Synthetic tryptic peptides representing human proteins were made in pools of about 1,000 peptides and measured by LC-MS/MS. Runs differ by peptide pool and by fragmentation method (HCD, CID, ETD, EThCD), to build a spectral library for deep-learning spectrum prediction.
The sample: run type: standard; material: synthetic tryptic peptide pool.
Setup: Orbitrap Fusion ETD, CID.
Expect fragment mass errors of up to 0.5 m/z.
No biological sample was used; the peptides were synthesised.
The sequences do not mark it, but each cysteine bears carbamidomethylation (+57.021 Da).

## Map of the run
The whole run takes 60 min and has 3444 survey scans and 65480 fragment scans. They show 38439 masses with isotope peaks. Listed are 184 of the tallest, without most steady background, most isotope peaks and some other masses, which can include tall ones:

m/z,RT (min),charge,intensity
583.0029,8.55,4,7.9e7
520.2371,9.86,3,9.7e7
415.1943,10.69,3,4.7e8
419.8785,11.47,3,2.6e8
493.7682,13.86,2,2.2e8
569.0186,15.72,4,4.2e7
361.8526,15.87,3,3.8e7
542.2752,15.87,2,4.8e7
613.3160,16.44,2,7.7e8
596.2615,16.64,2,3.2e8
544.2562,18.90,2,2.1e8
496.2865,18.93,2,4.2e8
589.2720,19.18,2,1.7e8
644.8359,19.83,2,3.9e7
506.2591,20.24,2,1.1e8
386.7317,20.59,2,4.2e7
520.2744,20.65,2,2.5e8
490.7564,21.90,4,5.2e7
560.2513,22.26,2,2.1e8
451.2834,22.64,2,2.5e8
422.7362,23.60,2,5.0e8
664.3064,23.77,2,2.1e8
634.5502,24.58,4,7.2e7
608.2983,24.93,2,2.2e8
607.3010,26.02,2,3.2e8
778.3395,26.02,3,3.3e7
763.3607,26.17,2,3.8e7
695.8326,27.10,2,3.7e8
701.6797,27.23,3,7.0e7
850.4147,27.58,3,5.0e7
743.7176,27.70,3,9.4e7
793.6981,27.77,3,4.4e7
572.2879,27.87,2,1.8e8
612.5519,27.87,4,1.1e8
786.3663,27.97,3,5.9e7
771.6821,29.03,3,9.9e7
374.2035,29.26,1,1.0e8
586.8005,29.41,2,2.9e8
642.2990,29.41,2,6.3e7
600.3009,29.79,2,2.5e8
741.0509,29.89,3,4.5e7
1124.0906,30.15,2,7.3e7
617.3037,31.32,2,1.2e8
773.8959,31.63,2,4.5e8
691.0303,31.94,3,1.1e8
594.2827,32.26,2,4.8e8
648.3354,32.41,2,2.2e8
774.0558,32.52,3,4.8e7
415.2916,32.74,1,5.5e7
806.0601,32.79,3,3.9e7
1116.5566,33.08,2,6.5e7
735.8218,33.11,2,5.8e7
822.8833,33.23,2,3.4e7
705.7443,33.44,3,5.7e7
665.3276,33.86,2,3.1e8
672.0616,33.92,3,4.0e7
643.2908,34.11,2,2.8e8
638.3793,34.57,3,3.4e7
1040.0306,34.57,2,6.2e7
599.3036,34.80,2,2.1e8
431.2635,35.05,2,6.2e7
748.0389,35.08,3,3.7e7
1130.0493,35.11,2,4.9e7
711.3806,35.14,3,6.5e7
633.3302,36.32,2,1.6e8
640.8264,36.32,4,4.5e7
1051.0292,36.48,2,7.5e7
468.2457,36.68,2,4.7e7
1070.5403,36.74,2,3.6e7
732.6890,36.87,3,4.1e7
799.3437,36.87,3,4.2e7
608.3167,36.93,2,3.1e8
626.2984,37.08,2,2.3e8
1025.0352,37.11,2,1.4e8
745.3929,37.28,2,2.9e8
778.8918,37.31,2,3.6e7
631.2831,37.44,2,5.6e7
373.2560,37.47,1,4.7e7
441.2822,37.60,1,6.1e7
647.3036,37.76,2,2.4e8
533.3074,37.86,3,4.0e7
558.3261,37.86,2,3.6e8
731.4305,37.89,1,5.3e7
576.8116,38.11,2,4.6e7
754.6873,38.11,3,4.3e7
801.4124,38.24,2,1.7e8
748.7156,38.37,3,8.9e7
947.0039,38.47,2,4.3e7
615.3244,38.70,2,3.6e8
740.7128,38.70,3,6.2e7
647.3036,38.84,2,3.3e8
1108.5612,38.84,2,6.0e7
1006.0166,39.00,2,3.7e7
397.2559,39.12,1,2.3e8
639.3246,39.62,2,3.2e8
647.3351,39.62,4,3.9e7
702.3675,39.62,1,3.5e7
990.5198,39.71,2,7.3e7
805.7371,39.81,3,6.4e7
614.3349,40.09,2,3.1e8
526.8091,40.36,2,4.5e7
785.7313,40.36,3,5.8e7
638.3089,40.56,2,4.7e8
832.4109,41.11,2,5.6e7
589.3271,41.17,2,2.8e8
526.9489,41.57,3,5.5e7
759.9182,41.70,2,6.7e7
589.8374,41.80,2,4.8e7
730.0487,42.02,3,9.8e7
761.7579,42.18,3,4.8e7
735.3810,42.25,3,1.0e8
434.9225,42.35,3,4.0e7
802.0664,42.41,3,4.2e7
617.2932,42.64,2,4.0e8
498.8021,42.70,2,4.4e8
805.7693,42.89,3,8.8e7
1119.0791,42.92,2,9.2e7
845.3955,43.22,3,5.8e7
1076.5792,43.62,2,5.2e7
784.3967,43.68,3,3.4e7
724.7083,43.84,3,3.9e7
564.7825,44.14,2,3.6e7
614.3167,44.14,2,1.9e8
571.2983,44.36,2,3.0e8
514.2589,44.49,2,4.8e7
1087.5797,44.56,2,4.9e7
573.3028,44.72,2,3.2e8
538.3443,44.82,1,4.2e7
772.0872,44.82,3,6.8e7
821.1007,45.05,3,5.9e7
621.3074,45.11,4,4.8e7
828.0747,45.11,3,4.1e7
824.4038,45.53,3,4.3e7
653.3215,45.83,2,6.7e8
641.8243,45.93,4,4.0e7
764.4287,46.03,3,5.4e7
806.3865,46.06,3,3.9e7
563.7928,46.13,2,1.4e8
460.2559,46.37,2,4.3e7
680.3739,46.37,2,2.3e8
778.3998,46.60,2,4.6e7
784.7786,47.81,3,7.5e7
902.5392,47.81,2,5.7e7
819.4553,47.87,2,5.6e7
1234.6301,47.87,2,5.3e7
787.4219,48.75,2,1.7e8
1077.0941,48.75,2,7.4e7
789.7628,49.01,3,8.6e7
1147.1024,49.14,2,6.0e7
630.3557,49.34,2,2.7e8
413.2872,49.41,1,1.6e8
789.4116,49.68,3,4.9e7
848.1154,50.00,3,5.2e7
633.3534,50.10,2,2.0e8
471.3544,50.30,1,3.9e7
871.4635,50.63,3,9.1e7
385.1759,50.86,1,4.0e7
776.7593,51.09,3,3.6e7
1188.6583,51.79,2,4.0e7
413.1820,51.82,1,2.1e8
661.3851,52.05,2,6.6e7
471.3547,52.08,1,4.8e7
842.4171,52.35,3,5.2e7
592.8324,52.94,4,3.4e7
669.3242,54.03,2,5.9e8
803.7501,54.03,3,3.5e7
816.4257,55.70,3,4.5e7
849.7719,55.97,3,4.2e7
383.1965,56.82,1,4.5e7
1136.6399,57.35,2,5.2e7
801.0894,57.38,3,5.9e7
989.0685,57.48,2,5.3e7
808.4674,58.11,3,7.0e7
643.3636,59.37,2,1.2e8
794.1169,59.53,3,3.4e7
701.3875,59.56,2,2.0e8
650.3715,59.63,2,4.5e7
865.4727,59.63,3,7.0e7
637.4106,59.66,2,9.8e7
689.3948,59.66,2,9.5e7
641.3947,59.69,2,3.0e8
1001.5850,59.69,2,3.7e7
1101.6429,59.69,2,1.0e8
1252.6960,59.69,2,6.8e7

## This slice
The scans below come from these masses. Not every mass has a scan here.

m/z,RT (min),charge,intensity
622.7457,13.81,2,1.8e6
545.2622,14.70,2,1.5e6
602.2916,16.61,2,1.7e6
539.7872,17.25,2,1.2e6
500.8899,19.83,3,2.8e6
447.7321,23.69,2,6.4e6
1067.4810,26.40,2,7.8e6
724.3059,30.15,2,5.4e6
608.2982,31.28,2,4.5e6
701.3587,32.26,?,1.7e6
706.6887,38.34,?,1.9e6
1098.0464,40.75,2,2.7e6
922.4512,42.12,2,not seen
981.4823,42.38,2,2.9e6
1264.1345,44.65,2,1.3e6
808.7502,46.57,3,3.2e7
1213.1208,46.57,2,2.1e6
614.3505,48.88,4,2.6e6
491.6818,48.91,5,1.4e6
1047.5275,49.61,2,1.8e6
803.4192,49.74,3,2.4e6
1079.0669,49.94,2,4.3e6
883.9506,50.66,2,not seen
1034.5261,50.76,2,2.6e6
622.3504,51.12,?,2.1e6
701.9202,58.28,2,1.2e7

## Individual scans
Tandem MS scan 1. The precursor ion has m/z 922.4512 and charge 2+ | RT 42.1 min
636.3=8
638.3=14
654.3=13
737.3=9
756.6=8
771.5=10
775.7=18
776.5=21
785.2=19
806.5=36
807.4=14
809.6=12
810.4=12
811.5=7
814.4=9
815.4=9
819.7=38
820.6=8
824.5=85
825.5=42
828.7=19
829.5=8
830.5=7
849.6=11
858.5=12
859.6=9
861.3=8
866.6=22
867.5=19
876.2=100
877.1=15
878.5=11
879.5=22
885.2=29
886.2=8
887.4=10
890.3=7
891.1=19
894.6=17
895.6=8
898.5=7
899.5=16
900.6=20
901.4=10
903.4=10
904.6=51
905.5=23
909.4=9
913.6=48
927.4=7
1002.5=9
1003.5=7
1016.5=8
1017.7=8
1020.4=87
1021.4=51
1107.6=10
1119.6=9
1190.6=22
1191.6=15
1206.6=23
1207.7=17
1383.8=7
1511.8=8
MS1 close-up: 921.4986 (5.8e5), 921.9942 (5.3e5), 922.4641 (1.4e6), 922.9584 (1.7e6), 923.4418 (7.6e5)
Assigned peaks:
* 638.3 = y7
* 737.3 = y8 +V
* 1020.4 = y11 +PGE
* 1190.6 = y13 +GL
* 654.3 = b7
* 824.5 = b9 +GL
* 1107.6 = b12 +PGE
* 1206.6 = b13 +V
* 1511.8 = b16 +GM[Oxidation]T
* 636.3 = b7-18
* 806.5 = b9-18
* 903.4 = b10-18
* 913.6 = prec-18^2+
* 807.4 = b9-18 isotope
* 825.5 = b9 isotope
* 1021.4 = y11 isotope
* 1191.6 = y13 isotope
* 1207.7 = b13 isotope
Candidates, best first:
#1 IGETGPVGLPGEVGM[Oxidation]TGSIG [probable, 90%]

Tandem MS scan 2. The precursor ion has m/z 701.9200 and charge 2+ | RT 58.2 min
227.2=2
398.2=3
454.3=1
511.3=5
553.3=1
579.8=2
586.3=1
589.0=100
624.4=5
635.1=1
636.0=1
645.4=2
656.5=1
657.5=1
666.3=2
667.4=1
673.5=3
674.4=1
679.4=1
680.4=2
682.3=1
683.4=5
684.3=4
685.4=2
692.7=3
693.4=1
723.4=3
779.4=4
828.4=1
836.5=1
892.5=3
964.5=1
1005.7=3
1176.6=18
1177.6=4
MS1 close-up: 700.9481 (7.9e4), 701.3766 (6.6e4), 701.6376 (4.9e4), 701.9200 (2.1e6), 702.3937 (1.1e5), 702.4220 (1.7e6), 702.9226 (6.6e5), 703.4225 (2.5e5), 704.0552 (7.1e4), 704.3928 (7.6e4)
Assigned peaks:
* 398.2 = y3 +LEH
* 511.3 = y4 +L
* 624.4 = y5 +L
* 723.4 = y6 +V
* 1176.6 = y10
* 589.0 = y10^2+
* 645.4 = y11^2+ +L
* 227.2 = b2 +LL
* 680.4 = b6
* 779.4 = b7 +V
* 892.5 = b8 +L
* 1005.7 = b9 +L
* 1177.6 = y10 isotope
Candidates, best first:
#1 LLPDQLVLLLEH [confident, 99%]

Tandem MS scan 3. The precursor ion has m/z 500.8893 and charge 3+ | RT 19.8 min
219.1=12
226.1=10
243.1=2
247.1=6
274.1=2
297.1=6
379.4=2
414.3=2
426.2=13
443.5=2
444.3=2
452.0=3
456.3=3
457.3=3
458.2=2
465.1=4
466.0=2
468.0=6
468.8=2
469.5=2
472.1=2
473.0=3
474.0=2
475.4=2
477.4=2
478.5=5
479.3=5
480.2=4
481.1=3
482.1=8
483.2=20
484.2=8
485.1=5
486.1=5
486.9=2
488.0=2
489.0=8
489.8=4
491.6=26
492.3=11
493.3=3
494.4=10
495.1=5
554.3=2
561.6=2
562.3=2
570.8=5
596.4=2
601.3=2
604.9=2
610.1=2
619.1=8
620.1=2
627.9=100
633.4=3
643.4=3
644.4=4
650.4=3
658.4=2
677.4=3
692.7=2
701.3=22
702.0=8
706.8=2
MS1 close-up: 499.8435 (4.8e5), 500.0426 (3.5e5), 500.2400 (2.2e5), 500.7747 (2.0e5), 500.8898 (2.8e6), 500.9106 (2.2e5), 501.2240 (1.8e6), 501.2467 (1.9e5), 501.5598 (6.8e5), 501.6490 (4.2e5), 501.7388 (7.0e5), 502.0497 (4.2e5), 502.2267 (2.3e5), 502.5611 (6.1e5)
Assigned peaks:
* 701.3 = y11^2+
* 489.0 = b4
* 627.9 = y10^2+ or y5
Candidates, best first:
#1 VFNQCSHLTEHE [confident, 99%]

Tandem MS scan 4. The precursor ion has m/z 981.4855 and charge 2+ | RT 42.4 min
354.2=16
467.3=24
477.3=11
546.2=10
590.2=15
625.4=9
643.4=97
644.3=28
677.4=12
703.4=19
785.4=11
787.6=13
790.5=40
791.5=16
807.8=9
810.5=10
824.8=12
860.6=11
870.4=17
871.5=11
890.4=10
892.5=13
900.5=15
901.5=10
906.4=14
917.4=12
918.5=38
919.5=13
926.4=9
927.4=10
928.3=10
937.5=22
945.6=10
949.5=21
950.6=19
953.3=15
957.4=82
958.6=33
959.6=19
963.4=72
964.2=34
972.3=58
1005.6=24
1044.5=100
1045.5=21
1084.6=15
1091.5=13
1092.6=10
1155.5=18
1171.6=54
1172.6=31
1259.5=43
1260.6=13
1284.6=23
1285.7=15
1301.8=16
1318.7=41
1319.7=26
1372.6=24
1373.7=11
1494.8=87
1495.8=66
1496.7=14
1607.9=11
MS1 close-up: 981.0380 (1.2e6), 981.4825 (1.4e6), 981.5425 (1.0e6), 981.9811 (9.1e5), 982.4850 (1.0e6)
Assigned peaks:
* 957.4 = y8
* 1044.5 = y9 +S
* 1172.6 = y10 +Q
* 1259.5 = y11 +S
* 1372.6 = y12 +L
* 477.3 = b4
* 590.2 = b5 +I
* 703.4 = b6 +L
* 790.5 = b7 +S
* 918.5 = b8 +Q
* 1005.6 = b9 +S
* 1155.5 = y10-17
* 900.5 = b8-18
* 1084.6 = b10-18
* 972.3 = prec-18^2+
* 791.5 = b7 isotope
* 919.5 = b8 isotope
* 1045.5 = y9 isotope
* 1260.6 = y11 isotope
* 1373.7 = y12 isotope
Candidates, best first:
#1 EAIYILSQSPDEM[Oxidation]LTVH [confident, 99%]

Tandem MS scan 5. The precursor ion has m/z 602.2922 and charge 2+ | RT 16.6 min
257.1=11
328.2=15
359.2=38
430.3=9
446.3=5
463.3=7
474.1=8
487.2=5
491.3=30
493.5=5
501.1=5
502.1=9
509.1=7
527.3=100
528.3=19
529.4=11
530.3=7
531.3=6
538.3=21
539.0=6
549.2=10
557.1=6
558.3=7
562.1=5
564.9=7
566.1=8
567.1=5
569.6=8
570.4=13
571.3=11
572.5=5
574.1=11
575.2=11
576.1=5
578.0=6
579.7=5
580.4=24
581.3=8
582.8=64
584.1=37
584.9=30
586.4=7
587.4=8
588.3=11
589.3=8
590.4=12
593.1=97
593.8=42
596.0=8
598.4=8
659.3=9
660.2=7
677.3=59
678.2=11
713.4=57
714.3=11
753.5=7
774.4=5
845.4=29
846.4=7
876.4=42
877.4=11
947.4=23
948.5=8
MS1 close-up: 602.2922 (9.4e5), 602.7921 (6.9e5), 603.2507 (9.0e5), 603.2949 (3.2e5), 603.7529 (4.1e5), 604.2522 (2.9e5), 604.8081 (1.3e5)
Assigned peaks:
* 359.2 = y3 +PSR
* 430.3 = y4 +A
* 527.3 = y5 +P
* 598.4 = y6 +A
* 713.4 = y7 +D
* 876.4 = y8 +Y
* 947.4 = y9 +A
* 538.3 = y10^2+ +Q
* 257.1 = b2 +QQ
* 328.2 = b3 +A
* 491.3 = b4 +Y
* 677.3 = b6 +DA
* 774.4 = b7 +P
* 845.4 = b8 +A
* 588.3 = b5-18
* 659.3 = b6-18
* 463.3 = a4
* 593.1 = prec-18^2+
* 528.3 = y5 isotope
* 678.2 = b6 isotope
* 714.3 = y7 isotope
* 846.4 = b8 isotope
* 877.4 = y8 isotope
* 948.5 = y9 isotope
Candidates, best first:
#1 QQAYDAPAPSR [confident, 99%]

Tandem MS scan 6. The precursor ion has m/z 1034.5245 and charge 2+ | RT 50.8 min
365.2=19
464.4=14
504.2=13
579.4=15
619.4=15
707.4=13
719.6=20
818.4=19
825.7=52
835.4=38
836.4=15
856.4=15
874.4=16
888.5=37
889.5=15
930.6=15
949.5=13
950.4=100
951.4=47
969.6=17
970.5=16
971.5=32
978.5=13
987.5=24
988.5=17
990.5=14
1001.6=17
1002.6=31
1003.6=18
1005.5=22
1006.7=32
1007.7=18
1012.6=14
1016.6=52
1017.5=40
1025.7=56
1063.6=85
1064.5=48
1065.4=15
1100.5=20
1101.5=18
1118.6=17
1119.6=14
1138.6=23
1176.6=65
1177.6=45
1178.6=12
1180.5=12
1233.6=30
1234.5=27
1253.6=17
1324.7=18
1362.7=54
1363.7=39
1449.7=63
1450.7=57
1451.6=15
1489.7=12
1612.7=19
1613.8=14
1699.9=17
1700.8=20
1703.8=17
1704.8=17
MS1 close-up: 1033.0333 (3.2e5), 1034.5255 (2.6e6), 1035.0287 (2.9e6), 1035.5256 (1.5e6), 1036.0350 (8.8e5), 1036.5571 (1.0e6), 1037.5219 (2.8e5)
Assigned peaks:
* 365.2 = y3 +AFK
* 464.4 = y4 +V
* 579.4 = y5 +D
* 707.4 = y6 +Q
* 835.4 = y7 +Q
* 950.4 = y8 +D
* 1063.6 = y9 +L
* 1176.6 = y10 +L
* 1362.7 = y11 +W
* 1449.7 = y12 +S
* 1612.7 = y13 +Y
* 1699.9 = y14 +S
* 619.4 = b6
* 1005.5 = b9 +SWL
* 1118.6 = b10 +L
* 1233.6 = b11 +D
* 1489.7 = b13 +QQ
* 1703.8 = b15 +DV
* 818.4 = y7-17
* 874.4 = b8-18
* 987.5 = b9-18
* 1100.5 = b10-18
* 1025.7 = prec-18^2+
* 836.4 = y7 isotope
* 951.4 = y8 isotope
* 988.5 = b9-18 isotope
* 1064.5 = y9 isotope
* 1101.5 = b10-18 isotope
* 1119.6 = b10 isotope
* 1177.6 = y10 isotope
* 1234.5 = b11 isotope
* 1363.7 = y11 isotope
* 1450.7 = y12 isotope
* 1613.8 = y13 isotope
* 1700.8 = y14 isotope
* 1704.8 = b15 isotope
Candidates, best first:
#1 PSIASYSWLLDQQDVAFK [confident, 99%]

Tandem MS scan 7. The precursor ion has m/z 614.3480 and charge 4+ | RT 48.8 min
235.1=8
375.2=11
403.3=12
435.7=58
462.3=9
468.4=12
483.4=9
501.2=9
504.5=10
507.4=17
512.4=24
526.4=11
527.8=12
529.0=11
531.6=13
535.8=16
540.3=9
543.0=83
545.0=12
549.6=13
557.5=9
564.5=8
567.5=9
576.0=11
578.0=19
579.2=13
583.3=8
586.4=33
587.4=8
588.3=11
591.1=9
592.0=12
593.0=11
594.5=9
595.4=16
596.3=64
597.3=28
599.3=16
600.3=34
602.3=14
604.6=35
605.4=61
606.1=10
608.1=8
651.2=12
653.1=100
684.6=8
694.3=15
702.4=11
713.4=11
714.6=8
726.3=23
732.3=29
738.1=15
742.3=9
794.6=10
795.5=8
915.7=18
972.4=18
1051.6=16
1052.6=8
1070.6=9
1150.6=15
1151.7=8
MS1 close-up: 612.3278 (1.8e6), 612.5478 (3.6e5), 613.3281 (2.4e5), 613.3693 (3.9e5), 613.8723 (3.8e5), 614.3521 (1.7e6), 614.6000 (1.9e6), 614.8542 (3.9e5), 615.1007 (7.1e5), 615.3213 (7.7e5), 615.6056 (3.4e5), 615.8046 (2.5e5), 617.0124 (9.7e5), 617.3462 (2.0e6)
Assigned peaks:
* 375.2 = y3 +ISR
* 512.4 = y4 +H
* 1070.6 = y10
* 604.6 = y11^2+ +H
* 653.1 = y12^2+ +P
* 435.7 = y12^3+
* 702.4 = y13^2+ +V
* 738.1 = y14^2+ +A
* 794.6 = y15^2+ +L
* 605.4 = y17^3+ +LL
* 1051.6 = b9
* 526.4 = b9^2+
* 1150.6 = b10 +V
* 576.0 = b10^2+
* 915.7 = b17^2+
* 972.4 = b18^2+ +L
* 462.3 = y9^2+ or b12^3+
* 1052.6 = b9 isotope
* 1151.7 = b10 isotope
Candidates, best first:
#1 FLENHLLLAVPHFGAGLLHISR [confident, 99%]

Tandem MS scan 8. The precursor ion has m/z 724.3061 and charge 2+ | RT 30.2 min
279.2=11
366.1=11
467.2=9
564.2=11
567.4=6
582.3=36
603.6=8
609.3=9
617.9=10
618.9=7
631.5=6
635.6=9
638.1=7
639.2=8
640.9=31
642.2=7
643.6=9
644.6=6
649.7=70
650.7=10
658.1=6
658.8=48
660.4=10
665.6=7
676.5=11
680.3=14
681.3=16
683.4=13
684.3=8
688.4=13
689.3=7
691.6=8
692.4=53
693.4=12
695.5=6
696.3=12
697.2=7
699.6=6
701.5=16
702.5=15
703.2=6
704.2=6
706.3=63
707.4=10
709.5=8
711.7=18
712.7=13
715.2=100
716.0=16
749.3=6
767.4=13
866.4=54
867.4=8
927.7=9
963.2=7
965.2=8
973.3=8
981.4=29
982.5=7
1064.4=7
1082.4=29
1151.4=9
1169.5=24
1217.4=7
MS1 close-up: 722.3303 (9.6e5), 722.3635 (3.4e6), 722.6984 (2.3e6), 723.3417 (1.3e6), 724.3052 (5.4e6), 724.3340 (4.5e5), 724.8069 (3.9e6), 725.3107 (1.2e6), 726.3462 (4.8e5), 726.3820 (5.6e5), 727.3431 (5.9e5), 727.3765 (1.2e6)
Assigned peaks:
* 279.2 = y2 +M[Oxidation]L
* 366.1 = y3 +S
* 467.2 = y4 +T
* 582.3 = y5 +D
* 681.3 = y6 +V
* 767.4 = b6
* 866.4 = b7 +V
* 981.4 = b8 +D
* 1082.4 = b9 +T
* 1169.5 = b10 +S
* 658.8 = b11^2+ +M[Oxidation]
* 564.2 = y5-18
* 749.3 = b6-18
* 963.2 = b8-18
* 1064.4 = b9-18
* 1151.4 = b10-18
* 715.2 = prec-18^2+
* 867.4 = b7 isotope
* 982.5 = b8 isotope
Candidates, best first:
#1 SYHYSEVDTSM[Oxidation]L [confident, 99%]

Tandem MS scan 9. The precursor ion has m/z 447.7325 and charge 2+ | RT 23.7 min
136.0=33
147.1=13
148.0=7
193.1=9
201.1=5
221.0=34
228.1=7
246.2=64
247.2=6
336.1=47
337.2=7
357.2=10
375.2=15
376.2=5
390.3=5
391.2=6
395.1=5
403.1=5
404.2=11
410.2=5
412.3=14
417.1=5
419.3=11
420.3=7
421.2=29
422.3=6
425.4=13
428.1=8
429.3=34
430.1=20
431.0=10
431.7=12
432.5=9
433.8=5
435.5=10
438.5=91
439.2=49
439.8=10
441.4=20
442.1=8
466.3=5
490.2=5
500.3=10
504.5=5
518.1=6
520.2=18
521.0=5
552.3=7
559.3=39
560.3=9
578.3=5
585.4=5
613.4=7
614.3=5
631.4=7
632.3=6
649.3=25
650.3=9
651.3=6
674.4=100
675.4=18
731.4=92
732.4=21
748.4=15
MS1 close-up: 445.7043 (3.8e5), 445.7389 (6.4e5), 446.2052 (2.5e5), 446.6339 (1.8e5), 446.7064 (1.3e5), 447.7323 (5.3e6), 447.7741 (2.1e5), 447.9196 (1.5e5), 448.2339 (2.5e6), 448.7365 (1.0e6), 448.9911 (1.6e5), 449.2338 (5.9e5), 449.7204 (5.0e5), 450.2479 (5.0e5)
Assigned peaks:
* 147.1 = y1 +K
* 246.2 = y2 +V
* 375.2 = y3 +E
* 559.3 = y5 +LA
* 674.4 = y6 +D
* 731.4 = y7 +G
* 221.0 = b2 +YG
* 336.1 = b3 +D
* 520.2 = b5 +LA
* 649.3 = b6 +E
* 748.4 = b7 +V
* 228.1 = y2-18
* 429.3 = y4-17
* 631.4 = b6-18
* 193.1 = a2
* 421.2 = a4
* 357.2 = y3-18 or y7-18^2+
* 438.5 = prec-18^2+
* 376.2 = y3 isotope
* 521.0 = b5 isotope
* 560.3 = y5 isotope
* 650.3 = b6 isotope
* 675.4 = y6 isotope
* 732.4 = y7 isotope
Candidates, best first:
#1 YGDLAEVK [confident, 99%]

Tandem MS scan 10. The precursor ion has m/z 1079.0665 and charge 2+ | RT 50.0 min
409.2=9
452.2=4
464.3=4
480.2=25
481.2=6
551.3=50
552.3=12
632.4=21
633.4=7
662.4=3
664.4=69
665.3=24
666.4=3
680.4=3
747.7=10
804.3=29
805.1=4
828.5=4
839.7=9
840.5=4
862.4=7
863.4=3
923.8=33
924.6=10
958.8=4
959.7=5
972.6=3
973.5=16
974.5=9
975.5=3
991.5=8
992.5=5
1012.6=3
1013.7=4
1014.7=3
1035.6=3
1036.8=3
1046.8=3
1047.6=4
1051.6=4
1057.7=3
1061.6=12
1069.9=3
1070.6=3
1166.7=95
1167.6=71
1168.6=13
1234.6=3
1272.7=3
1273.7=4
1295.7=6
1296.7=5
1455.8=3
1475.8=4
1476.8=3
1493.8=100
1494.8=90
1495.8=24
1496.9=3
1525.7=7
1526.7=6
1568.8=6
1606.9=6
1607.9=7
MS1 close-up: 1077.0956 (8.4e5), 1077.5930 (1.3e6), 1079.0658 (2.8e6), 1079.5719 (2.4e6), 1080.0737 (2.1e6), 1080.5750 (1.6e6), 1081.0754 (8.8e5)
Assigned peaks:
* 464.3 = y4
* 632.4 = y6 +PA
* 828.5 = y8 +PV
* 1012.6 = y10 +PS
* 1166.7 = y12 +PG
* 1295.7 = y13 +E
* 1493.8 = y15 +PT
* 747.7 = y15^2+
* 1606.9 = y16 +L
* 804.3 = y16^2+
* 839.7 = y17^2+ +A
* 923.8 = y19^2+ +PA
* 409.2 = b4
* 480.2 = b5 +A
* 551.3 = b6 +A
* 664.4 = b7 +L
* 862.4 = b9 +PT
* 991.5 = b10 +E
* 1525.7 = b16
* 1051.6 = y11-18
* 1475.8 = y15-18
* 973.5 = b10-18
* 452.2 = a5
* 481.2 = b5 isotope
* 552.3 = b6 isotope
* 633.4 = y6 isotope
* 665.3 = b7 isotope
* 863.4 = b9 isotope
* 992.5 = b10 isotope
* 1167.6 = y12 isotope
* 1296.7 = y13 isotope
* 1494.8 = y15 isotope
* 1526.7 = b16 isotope
* 1607.9 = y16 isotope
Candidates, best first:
#1 [Gln->pyro-Glu]-QEAPAALPTEPGPSPVPAFLGK [confident, 99%]

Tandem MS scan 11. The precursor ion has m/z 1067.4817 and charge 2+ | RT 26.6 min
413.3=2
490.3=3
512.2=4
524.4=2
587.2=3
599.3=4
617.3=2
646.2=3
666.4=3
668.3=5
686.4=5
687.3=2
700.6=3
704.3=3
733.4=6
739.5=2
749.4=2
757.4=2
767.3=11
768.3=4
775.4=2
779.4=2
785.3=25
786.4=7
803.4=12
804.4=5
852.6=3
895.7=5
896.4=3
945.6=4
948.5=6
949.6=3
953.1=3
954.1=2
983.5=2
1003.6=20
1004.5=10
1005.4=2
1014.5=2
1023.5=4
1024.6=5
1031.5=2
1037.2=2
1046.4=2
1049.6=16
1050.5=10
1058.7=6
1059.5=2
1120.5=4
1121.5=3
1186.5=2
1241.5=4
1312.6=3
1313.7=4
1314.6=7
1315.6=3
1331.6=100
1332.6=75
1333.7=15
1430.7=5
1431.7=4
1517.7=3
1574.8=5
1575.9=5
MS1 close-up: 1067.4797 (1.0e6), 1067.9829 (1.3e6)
Assigned peaks:
* 490.3 = y4
* 646.2 = y6 +GV
* 733.4 = y7 +S
* 948.5 = y9 +SQ
* 1120.5 = y11 +GD
* 1331.6 = y13 +PN
* 666.4 = y13^2+
* 1430.7 = y14 +V
* 1574.8 = y16 +GS
* 852.6 = y17^2+ +E
* 945.6 = y19^2+ +VS
* 617.3 = b6
* 704.3 = b7 +S
* 803.4 = b8 +V
* 1014.5 = b10 +PN
* 1186.5 = b12 +GD
* 1046.4 = y10-17
* 1313.7 = y13-18
* 1314.6 = y13-17
* 413.3 = b4-18
* 599.3 = b6-18
* 686.4 = b7-18
* 785.3 = b8-18
* 775.4 = a8
* 1058.7 = prec-18^2+
* 687.3 = b7-18 isotope
* 804.4 = b8 isotope
* 949.6 = y9 isotope
* 1121.5 = y11 isotope
* 1315.6 = y13-17 isotope
* 1332.6 = y13 isotope
* 1431.7 = y14 isotope
* 1575.9 = y16 isotope
Candidates, best first:
#1 EDVSEGSVPNGDSQSGVDSLR [confident, 99%]

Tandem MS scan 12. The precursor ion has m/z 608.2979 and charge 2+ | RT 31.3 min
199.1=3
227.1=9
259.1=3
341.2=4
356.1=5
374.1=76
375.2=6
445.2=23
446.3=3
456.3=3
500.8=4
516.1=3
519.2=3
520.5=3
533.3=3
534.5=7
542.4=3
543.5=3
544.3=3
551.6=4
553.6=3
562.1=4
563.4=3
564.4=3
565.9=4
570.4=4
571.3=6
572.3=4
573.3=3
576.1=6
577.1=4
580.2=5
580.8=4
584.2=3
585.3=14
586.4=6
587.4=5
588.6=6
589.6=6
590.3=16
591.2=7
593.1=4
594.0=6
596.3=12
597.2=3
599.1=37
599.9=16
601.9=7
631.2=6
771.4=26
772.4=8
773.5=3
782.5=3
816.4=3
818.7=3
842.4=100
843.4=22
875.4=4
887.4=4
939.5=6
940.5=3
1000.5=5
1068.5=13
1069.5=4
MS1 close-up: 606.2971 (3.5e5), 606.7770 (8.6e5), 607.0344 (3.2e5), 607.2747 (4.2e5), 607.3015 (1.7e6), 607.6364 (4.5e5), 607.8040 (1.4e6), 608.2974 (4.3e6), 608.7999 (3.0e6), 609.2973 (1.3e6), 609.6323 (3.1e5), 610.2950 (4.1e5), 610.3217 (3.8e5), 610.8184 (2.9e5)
Assigned peaks:
* 374.1 = y3 +PEE
* 445.2 = y4 +A
* 631.2 = y5 +W
* 875.4 = y7 +DE
* 341.2 = b3 +KVI
* 456.3 = b4 +D
* 585.3 = b5 +E
* 771.4 = b6 +W
* 842.4 = b7 +A
* 939.5 = b8 +P
* 1068.5 = b9 +E
* 259.1 = y2-18
* 356.1 = y3-18
* 599.1 = prec-18^2+
* 375.2 = y3 isotope
* 446.3 = y4 isotope
* 586.4 = b5 isotope
* 772.4 = b6 isotope
* 843.4 = b7 isotope
* 940.5 = b8 isotope
Candidates, best first:
#1 KVIDEWAPEE [confident, 99%]

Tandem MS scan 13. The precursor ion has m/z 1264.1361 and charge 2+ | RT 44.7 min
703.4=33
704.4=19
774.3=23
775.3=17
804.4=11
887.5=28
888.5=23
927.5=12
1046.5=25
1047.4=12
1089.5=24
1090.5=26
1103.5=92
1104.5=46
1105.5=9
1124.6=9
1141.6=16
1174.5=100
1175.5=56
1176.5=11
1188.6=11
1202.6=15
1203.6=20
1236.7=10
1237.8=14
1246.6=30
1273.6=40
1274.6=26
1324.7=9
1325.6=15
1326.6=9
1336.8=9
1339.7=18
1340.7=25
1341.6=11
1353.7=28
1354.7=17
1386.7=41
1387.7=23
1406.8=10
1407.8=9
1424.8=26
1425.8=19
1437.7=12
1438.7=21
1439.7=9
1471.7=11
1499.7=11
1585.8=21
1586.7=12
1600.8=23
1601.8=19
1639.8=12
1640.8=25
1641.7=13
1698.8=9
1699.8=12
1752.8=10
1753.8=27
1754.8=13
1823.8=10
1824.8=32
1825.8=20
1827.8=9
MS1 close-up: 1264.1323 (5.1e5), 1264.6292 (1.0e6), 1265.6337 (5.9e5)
Assigned peaks:
* 1046.5 = y8
* 1103.5 = y9 +G
* 1174.5 = y10 +A
* 1273.6 = y11 +V
* 1386.7 = y12 +L
* 1499.7 = y13 +L
* 1600.8 = y14 +T
* 1699.8 = y15 +V
* 1827.8 = y16 +Q
* 927.5 = b8
* 1141.6 = b10 +TL
* 1353.7 = b12 +LV
* 1424.8 = b13 +A
* 1124.6 = b10-17
* 1236.7 = b11-18
* 1336.8 = b12-17
* 1406.8 = b13-18
* 1047.4 = y8 isotope
* 1104.5 = y9 isotope
* 1175.5 = y10 isotope
* 1274.6 = y11 isotope
* 1354.7 = b12 isotope
* 1387.7 = y12 isotope
* 1425.8 = b13 isotope
* 1601.8 = y14 isotope
Candidates, best first:
#1 LWQSGQQVTLLVAGPEVEEQCR [probable, 90%]

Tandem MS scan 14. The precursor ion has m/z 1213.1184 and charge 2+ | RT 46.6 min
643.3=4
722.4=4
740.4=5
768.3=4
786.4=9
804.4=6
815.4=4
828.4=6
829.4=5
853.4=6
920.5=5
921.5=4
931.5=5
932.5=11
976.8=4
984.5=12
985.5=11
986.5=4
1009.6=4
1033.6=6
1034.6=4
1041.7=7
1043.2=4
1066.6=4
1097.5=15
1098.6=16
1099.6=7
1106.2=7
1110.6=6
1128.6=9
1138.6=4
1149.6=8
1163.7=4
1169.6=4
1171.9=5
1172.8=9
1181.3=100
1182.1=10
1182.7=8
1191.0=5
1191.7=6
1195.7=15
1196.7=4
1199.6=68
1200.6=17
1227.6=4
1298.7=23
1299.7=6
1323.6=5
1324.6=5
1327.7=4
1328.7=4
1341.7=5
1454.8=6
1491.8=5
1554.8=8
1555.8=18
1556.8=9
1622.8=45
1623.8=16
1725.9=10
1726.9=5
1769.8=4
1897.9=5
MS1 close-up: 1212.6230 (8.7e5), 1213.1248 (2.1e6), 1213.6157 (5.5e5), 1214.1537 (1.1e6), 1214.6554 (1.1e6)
Assigned peaks:
* 643.3 = y5
* 828.4 = y7 +GK
* 984.5 = y9 +GV
* 1097.5 = y10 +I
* 1341.7 = y12 +Q[Deamidated]D
* 1454.8 = y13 +I
* 1555.8 = y14 +T
* 1725.9 = y16 +GI
* 1041.7 = y19^2+ +ENL
* 1106.2 = y20^2+ +E
* 1328.7 = b12
* 1897.9 = b18
* 1323.6 = y12-18
* 740.4 = b7-17
* 853.4 = b8-17
* 1066.6 = b10-18
* 1195.7 = b11-18 or y11-17
* 1556.8 = y14 isotope
* 1726.9 = y16 isotope
Candidates, best first:
#1 TLEENLGITIQ[Deamidated]DIGVGKDFM[Oxidation]SK [probable, 95%]

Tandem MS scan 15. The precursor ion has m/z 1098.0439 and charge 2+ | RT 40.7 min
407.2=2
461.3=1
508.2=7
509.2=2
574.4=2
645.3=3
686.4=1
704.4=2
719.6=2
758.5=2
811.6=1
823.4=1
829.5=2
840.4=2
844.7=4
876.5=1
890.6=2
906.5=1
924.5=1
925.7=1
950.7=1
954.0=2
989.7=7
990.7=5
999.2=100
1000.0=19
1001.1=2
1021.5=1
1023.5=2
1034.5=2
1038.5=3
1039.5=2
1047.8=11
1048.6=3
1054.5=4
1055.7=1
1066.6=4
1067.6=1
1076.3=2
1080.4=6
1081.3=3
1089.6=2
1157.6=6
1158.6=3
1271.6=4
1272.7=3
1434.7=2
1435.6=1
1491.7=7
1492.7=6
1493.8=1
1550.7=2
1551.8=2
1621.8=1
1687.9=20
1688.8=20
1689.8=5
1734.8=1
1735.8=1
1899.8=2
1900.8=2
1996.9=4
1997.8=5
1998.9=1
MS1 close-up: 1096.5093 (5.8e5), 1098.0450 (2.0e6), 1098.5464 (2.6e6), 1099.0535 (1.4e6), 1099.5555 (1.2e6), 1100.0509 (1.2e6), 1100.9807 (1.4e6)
Assigned peaks:
* 574.4 = y5
* 645.3 = y6 +A
* 758.5 = y7 +L
* 1157.6 = y11
* 1271.6 = y12 +N
* 407.2 = b4
* 924.5 = b9
* 1038.5 = b10 +N
* 1550.7 = b15
* 1621.8 = b16 +A
* 1734.8 = b17 +L
* 1039.5 = b10 isotope
* 1158.6 = y11 isotope
* 1272.7 = y12 isotope
* 1551.8 = b15 isotope
* 1735.8 = b17 isotope
Candidates, best first:
#1 PPPDPVGTYNPACALALNEAK [probable, 85%]
#2 PPPDPVTGYNPACALALNEAK [unlikely, 5%]
The order of two neighbouring residues is in doubt.

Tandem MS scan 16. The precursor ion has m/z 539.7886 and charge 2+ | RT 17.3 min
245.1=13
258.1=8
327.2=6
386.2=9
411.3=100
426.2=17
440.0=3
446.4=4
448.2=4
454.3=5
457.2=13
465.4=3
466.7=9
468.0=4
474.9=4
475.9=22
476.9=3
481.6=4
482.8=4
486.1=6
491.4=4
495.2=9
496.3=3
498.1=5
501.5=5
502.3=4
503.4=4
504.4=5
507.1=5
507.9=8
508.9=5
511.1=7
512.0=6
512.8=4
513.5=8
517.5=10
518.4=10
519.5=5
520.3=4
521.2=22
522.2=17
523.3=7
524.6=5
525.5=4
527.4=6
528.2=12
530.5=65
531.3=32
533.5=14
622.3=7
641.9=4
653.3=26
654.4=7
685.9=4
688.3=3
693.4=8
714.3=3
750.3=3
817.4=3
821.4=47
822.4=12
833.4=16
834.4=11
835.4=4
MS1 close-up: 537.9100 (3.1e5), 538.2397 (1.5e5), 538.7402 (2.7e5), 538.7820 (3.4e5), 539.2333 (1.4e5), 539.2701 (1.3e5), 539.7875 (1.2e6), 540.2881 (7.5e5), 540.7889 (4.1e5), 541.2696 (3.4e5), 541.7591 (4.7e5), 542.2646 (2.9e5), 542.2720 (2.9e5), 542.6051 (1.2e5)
Assigned peaks:
* 386.2 = y4
* 457.2 = y5 +A
* 653.3 = y7 +PV
* 821.4 = y9 +PA
* 411.3 = y9^2+
* 475.9 = y10^2+ +E
* 258.1 = b3 +GAE
* 426.2 = b5 +PA
* 622.3 = b7 +PV
* 693.4 = b8 +A
* 750.3 = b9 +G
* 466.7 = y10-18^2+
* 530.5 = prec-18^2+
* 654.4 = y7 isotope
* 822.4 = y9 isotope
Candidates, best first:
#1 GAEPAPVAGPGR [confident, 99%]

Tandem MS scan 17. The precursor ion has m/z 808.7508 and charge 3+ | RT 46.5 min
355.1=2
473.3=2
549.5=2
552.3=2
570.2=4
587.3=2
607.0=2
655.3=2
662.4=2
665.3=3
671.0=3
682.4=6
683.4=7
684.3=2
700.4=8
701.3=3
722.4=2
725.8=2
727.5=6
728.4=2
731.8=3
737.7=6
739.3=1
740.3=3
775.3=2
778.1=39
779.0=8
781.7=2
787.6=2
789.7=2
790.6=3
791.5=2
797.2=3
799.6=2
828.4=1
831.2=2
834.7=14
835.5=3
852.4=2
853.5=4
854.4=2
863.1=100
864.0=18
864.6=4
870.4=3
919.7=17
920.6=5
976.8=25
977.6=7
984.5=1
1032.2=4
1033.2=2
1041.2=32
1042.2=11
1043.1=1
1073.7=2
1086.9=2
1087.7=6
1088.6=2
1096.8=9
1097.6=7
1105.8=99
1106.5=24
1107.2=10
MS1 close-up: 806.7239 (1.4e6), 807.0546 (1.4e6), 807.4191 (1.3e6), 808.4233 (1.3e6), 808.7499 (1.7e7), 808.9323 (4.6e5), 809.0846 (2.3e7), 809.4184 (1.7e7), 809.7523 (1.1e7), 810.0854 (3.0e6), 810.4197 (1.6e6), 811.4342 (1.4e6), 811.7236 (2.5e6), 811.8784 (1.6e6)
Assigned peaks:
* 671.0 = y12^2+
* 727.5 = y13^2+ +I
* 778.1 = y14^2+ +T
* 834.7 = y15^2+ +I
* 863.1 = y16^2+ +G
* 919.7 = y17^2+ +L
* 976.8 = y18^2+ +N
* 1041.2 = y19^2+ +E
* 1105.8 = y20^2+ +E
* 473.3 = b4
* 700.4 = b6 +NL
* 870.4 = b8 +GI
* 682.4 = b6-18
* 683.4 = b6-17
* 853.5 = b8-17
* 684.3 = b6-17 isotope
* 701.3 = b6 isotope
* 854.4 = b8-17 isotope
Candidates, best first:
#1 TLEENLGITIQDIGVGKDFM[Oxidation]SK [confident, 99%]

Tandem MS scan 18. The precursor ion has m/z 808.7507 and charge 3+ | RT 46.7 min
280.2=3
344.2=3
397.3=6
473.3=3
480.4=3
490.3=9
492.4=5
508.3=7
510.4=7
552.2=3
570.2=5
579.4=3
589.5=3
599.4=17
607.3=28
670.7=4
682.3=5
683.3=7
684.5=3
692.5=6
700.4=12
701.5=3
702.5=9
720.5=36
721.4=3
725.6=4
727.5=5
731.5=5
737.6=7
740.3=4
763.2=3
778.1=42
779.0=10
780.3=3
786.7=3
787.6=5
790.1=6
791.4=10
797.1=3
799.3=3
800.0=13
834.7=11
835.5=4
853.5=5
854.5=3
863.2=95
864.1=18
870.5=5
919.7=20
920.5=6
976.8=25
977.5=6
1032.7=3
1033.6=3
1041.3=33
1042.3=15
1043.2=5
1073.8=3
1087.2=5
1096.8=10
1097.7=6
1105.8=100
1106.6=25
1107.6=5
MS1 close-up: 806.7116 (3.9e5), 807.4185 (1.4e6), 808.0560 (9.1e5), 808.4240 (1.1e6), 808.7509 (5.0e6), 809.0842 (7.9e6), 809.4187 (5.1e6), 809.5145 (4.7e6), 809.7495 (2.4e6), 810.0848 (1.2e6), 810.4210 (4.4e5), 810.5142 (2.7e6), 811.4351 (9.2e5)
Same precursor as scan 17 and at about the same time. Recurring here: scan 17's y13^2+, y14^2+, y15^2+, y16^2+, y17^2+, y18^2+, y19^2+ and y20^2+.
Assigned peaks:
* 727.5 = y13^2+
* 778.1 = y14^2+ +T
* 834.7 = y15^2+ +I
* 863.2 = y16^2+ +G
* 919.7 = y17^2+ +L
* 976.8 = y18^2+ +N
* 1041.3 = y19^2+ +E
* 1105.8 = y20^2+ +E
* 344.2 = b3 +TLE
* 473.3 = b4 +E
* 700.4 = b6 +NL
* 870.5 = b8 +GI
* 720.5 = b13^2+
* 683.3 = b6-17
* 853.5 = b8-17
* 701.5 = b6 isotope
* 854.5 = b8-17 isotope
Candidates, best first:
#1 TLEENLGITIQDIGVGKDFM[Oxidation]SK [confident, 99%]

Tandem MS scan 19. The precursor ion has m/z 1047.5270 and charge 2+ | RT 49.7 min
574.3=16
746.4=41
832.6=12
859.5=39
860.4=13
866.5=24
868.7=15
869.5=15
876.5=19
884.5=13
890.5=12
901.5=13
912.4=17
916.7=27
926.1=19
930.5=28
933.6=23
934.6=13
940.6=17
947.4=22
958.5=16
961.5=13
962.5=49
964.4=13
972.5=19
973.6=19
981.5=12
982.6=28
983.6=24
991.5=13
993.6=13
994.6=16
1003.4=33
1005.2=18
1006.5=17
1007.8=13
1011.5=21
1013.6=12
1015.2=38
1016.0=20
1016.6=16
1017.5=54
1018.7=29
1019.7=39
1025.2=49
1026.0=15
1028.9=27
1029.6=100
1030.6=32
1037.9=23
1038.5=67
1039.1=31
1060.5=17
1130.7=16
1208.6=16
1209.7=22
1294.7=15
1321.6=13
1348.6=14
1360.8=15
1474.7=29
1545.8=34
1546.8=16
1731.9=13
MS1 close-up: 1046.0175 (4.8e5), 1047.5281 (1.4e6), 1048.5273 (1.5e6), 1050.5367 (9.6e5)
Assigned peaks:
* 574.3 = y5
* 746.4 = y7 +TA
* 859.5 = y8 +L
* 930.5 = y9 +A
* 1017.5 = y10 +S
* 1130.7 = y11 +I
* 1360.8 = y13 +DD
* 1474.7 = y14 +N
* 1545.8 = y15 +A
* 1731.9 = y16 +W
* 866.5 = y16^2+
* 964.4 = b8
* 1348.6 = b12
* 947.4 = b8-17
* 1060.5 = b9-17
* 1038.5 = prec-18^2+
* 860.4 = y8 isotope
* 1018.7 = y10 isotope
* 1546.8 = y15 isotope
Candidates, best first:
#1 QYAWANDDISALTASNLLK [confident, 99%]

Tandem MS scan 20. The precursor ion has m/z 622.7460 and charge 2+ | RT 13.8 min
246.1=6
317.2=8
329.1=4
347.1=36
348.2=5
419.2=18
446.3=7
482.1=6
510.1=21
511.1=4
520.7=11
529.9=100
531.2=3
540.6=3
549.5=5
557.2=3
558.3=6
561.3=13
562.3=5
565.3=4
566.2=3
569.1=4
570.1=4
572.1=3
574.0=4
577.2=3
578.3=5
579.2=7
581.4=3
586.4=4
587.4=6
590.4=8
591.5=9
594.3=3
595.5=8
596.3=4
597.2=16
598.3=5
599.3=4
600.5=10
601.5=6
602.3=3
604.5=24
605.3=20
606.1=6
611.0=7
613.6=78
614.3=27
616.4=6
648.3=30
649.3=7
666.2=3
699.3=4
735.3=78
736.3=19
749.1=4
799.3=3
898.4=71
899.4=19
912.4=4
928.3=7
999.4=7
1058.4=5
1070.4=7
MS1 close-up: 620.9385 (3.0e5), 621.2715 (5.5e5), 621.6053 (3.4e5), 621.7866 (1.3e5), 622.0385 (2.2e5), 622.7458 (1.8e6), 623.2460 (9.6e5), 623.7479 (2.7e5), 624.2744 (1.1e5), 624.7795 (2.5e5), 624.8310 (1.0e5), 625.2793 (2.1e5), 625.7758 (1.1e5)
Assigned peaks:
* 246.1 = y2 +AR
* 317.2 = y3 +A
* 446.3 = y4 +E
* 561.3 = y5 +D
* 648.3 = y6 +S
* 735.3 = y7 +S
* 898.4 = y8 +Y
* 1058.4 = y9 +C
* 529.9 = y9^2+
* 565.3 = y10^2+ +A
* 347.1 = b3 +DAC
* 510.1 = b4 +Y
* 597.2 = b5 +S
* 799.3 = b7 +SD
* 928.3 = b8 +E
* 999.4 = b9 +A
* 1070.4 = b10 +A
* 520.7 = y9-18^2+
* 329.1 = b3-18
* 579.2 = b5-18
* 666.2 = b6-18
* 482.1 = a4
* 613.6 = prec-18^2+
* 511.1 = b4 isotope
* 562.3 = y5 isotope
* 598.3 = b5 isotope
* 649.3 = y6 isotope
* 736.3 = y7 isotope
* 899.4 = y8 isotope
Candidates, best first:
#1 DACYSSDEAAR [confident, 99%]

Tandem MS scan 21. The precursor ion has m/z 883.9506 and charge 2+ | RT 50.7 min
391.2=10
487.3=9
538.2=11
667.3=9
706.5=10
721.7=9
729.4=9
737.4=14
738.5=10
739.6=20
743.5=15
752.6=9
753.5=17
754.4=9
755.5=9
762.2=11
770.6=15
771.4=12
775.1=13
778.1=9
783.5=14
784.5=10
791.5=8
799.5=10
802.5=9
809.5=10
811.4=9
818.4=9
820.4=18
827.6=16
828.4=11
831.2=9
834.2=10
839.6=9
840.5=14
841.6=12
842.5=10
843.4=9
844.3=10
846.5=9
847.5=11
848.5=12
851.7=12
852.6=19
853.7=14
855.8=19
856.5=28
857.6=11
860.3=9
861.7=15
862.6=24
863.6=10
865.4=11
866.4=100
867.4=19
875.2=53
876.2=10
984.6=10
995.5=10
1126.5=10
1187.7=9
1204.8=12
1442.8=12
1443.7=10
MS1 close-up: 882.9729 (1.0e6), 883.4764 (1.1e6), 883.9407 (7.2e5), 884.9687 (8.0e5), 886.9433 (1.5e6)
Assigned peaks:
* 737.4 = y7
* 866.4 = y8 +E
* 995.5 = y9 +E
* 1126.5 = y10 or b11-18
* 875.2 = prec-18^2+
* 867.4 = y8 isotope
Candidates, best first:
#1 GLDEILMEEGGIYSLK [likely, 80%]
#2 other [unlikely, 20%]

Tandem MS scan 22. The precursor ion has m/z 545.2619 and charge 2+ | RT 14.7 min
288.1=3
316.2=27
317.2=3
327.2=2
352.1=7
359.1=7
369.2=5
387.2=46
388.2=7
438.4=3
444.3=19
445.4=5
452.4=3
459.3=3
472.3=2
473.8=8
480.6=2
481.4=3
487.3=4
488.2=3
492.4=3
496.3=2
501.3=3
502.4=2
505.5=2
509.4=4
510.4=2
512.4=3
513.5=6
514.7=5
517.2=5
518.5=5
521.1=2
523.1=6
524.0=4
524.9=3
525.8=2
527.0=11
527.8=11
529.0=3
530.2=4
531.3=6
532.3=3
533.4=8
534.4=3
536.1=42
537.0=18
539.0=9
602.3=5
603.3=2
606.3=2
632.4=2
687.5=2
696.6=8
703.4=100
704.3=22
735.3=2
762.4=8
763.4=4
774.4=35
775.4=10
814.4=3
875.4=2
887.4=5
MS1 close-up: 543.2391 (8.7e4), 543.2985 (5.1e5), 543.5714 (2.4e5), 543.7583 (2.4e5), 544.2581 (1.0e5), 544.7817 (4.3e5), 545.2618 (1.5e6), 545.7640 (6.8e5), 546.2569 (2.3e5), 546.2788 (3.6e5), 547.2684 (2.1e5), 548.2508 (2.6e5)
Assigned peaks:
* 492.4 = y4
* 606.3 = y5 +N
* 703.4 = y6 +P
* 774.4 = y7 +A
* 444.3 = y8^2+ +I
* 316.2 = b3 +SDI
* 387.2 = b4 +A
* 814.4 = b8
* 369.2 = b4-18
* 288.1 = a3
* 536.1 = prec-18^2+
* 388.2 = b4 isotope
* 704.3 = y6 isotope
* 775.4 = y7 isotope
Candidates, best first:
#1 SDIAPNDTTR [confident, 99%]

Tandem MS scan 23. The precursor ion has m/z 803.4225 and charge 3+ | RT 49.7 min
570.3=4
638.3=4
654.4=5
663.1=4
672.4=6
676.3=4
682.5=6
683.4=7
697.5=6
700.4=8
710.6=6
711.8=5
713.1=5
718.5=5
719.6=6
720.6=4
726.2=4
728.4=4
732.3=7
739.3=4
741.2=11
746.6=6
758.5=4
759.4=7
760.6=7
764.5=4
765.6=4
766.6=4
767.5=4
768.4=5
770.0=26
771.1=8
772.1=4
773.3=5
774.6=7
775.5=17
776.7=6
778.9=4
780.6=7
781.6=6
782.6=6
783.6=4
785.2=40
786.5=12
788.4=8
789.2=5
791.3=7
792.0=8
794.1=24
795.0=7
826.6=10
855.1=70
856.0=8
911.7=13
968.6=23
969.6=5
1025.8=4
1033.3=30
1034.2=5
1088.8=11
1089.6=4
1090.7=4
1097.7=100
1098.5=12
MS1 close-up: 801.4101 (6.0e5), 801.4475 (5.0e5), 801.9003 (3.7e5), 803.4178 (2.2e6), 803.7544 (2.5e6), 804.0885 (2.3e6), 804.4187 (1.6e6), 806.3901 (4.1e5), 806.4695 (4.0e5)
Compared with scan 18, this peptide measures about 15.98 Da lighter. Shared peaks include scan 18's b6. Moved by the same mass, divided by the ion's charge: scan 18's y15^2+ to 826.6, y16^2+ to 855.1, y19^2+ to 1033.3, y20^2+ to 1097.7.
Assigned peaks:
* 968.6 = y9
* 826.6 = y15^2+
* 855.1 = y16^2+ +G
* 1033.3 = y19^2+ +ENL
* 1097.7 = y20^2+ +E
* 700.4 = b6
* 770.0 = y14^2+ or y21^3+
* 911.7 = y8 or y17^2+
* 969.6 = y9 isotope
Candidates, best first:
#1 TLEENLGITIQDIGVGKDFMSK [probable, 90%]

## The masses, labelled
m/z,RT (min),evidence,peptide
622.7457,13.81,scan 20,DACYSSDEAAR
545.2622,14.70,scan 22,SDIAPNDTTR
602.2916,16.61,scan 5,QQAYDAPAPSR
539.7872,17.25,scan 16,GAEPAPVAGPGR
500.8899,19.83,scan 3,VFNQCSHLTEHE
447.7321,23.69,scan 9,YGDLAEVK
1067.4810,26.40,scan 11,EDVSEGSVPNGDSQSGVDSLR
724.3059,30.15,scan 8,SYHYSEVDTSM[Oxidation]L
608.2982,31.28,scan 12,KVIDEWAPEE
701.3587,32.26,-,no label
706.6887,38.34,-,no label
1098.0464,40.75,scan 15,PPPDPVGTYNPACALALNEAK
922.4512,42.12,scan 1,IGETGPVGLPGEVGM[Oxidation]TGSIG
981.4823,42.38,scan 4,EAIYILSQSPDEM[Oxidation]LTVH
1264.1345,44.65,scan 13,LWQSGQQVTLLVAGPEVEEQCR
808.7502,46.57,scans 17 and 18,TLEENLGITIQDIGVGKDFM[Oxidation]SK
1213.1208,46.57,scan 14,TLEENLGITIQ[Deamidated]DIGVGKDFM[Oxidation]SK
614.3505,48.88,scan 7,FLENHLLLAVPHFGAGLLHISR
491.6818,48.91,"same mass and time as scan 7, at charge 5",FLENHLLLAVPHFGAGLLHISR
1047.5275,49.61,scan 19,QYAWANDDISALTASNLLK
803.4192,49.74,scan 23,TLEENLGITIQDIGVGKDFMSK
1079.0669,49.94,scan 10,[Gln->pyro-Glu]-QEAPAALPTEPGPSPVPAFLGK
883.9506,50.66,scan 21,GLDEILMEEGGIYSLK (uncertain)
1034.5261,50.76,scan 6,PSIASYSWLLDQQDVAFK
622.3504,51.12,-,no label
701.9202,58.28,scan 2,LLPDQLVLLLEH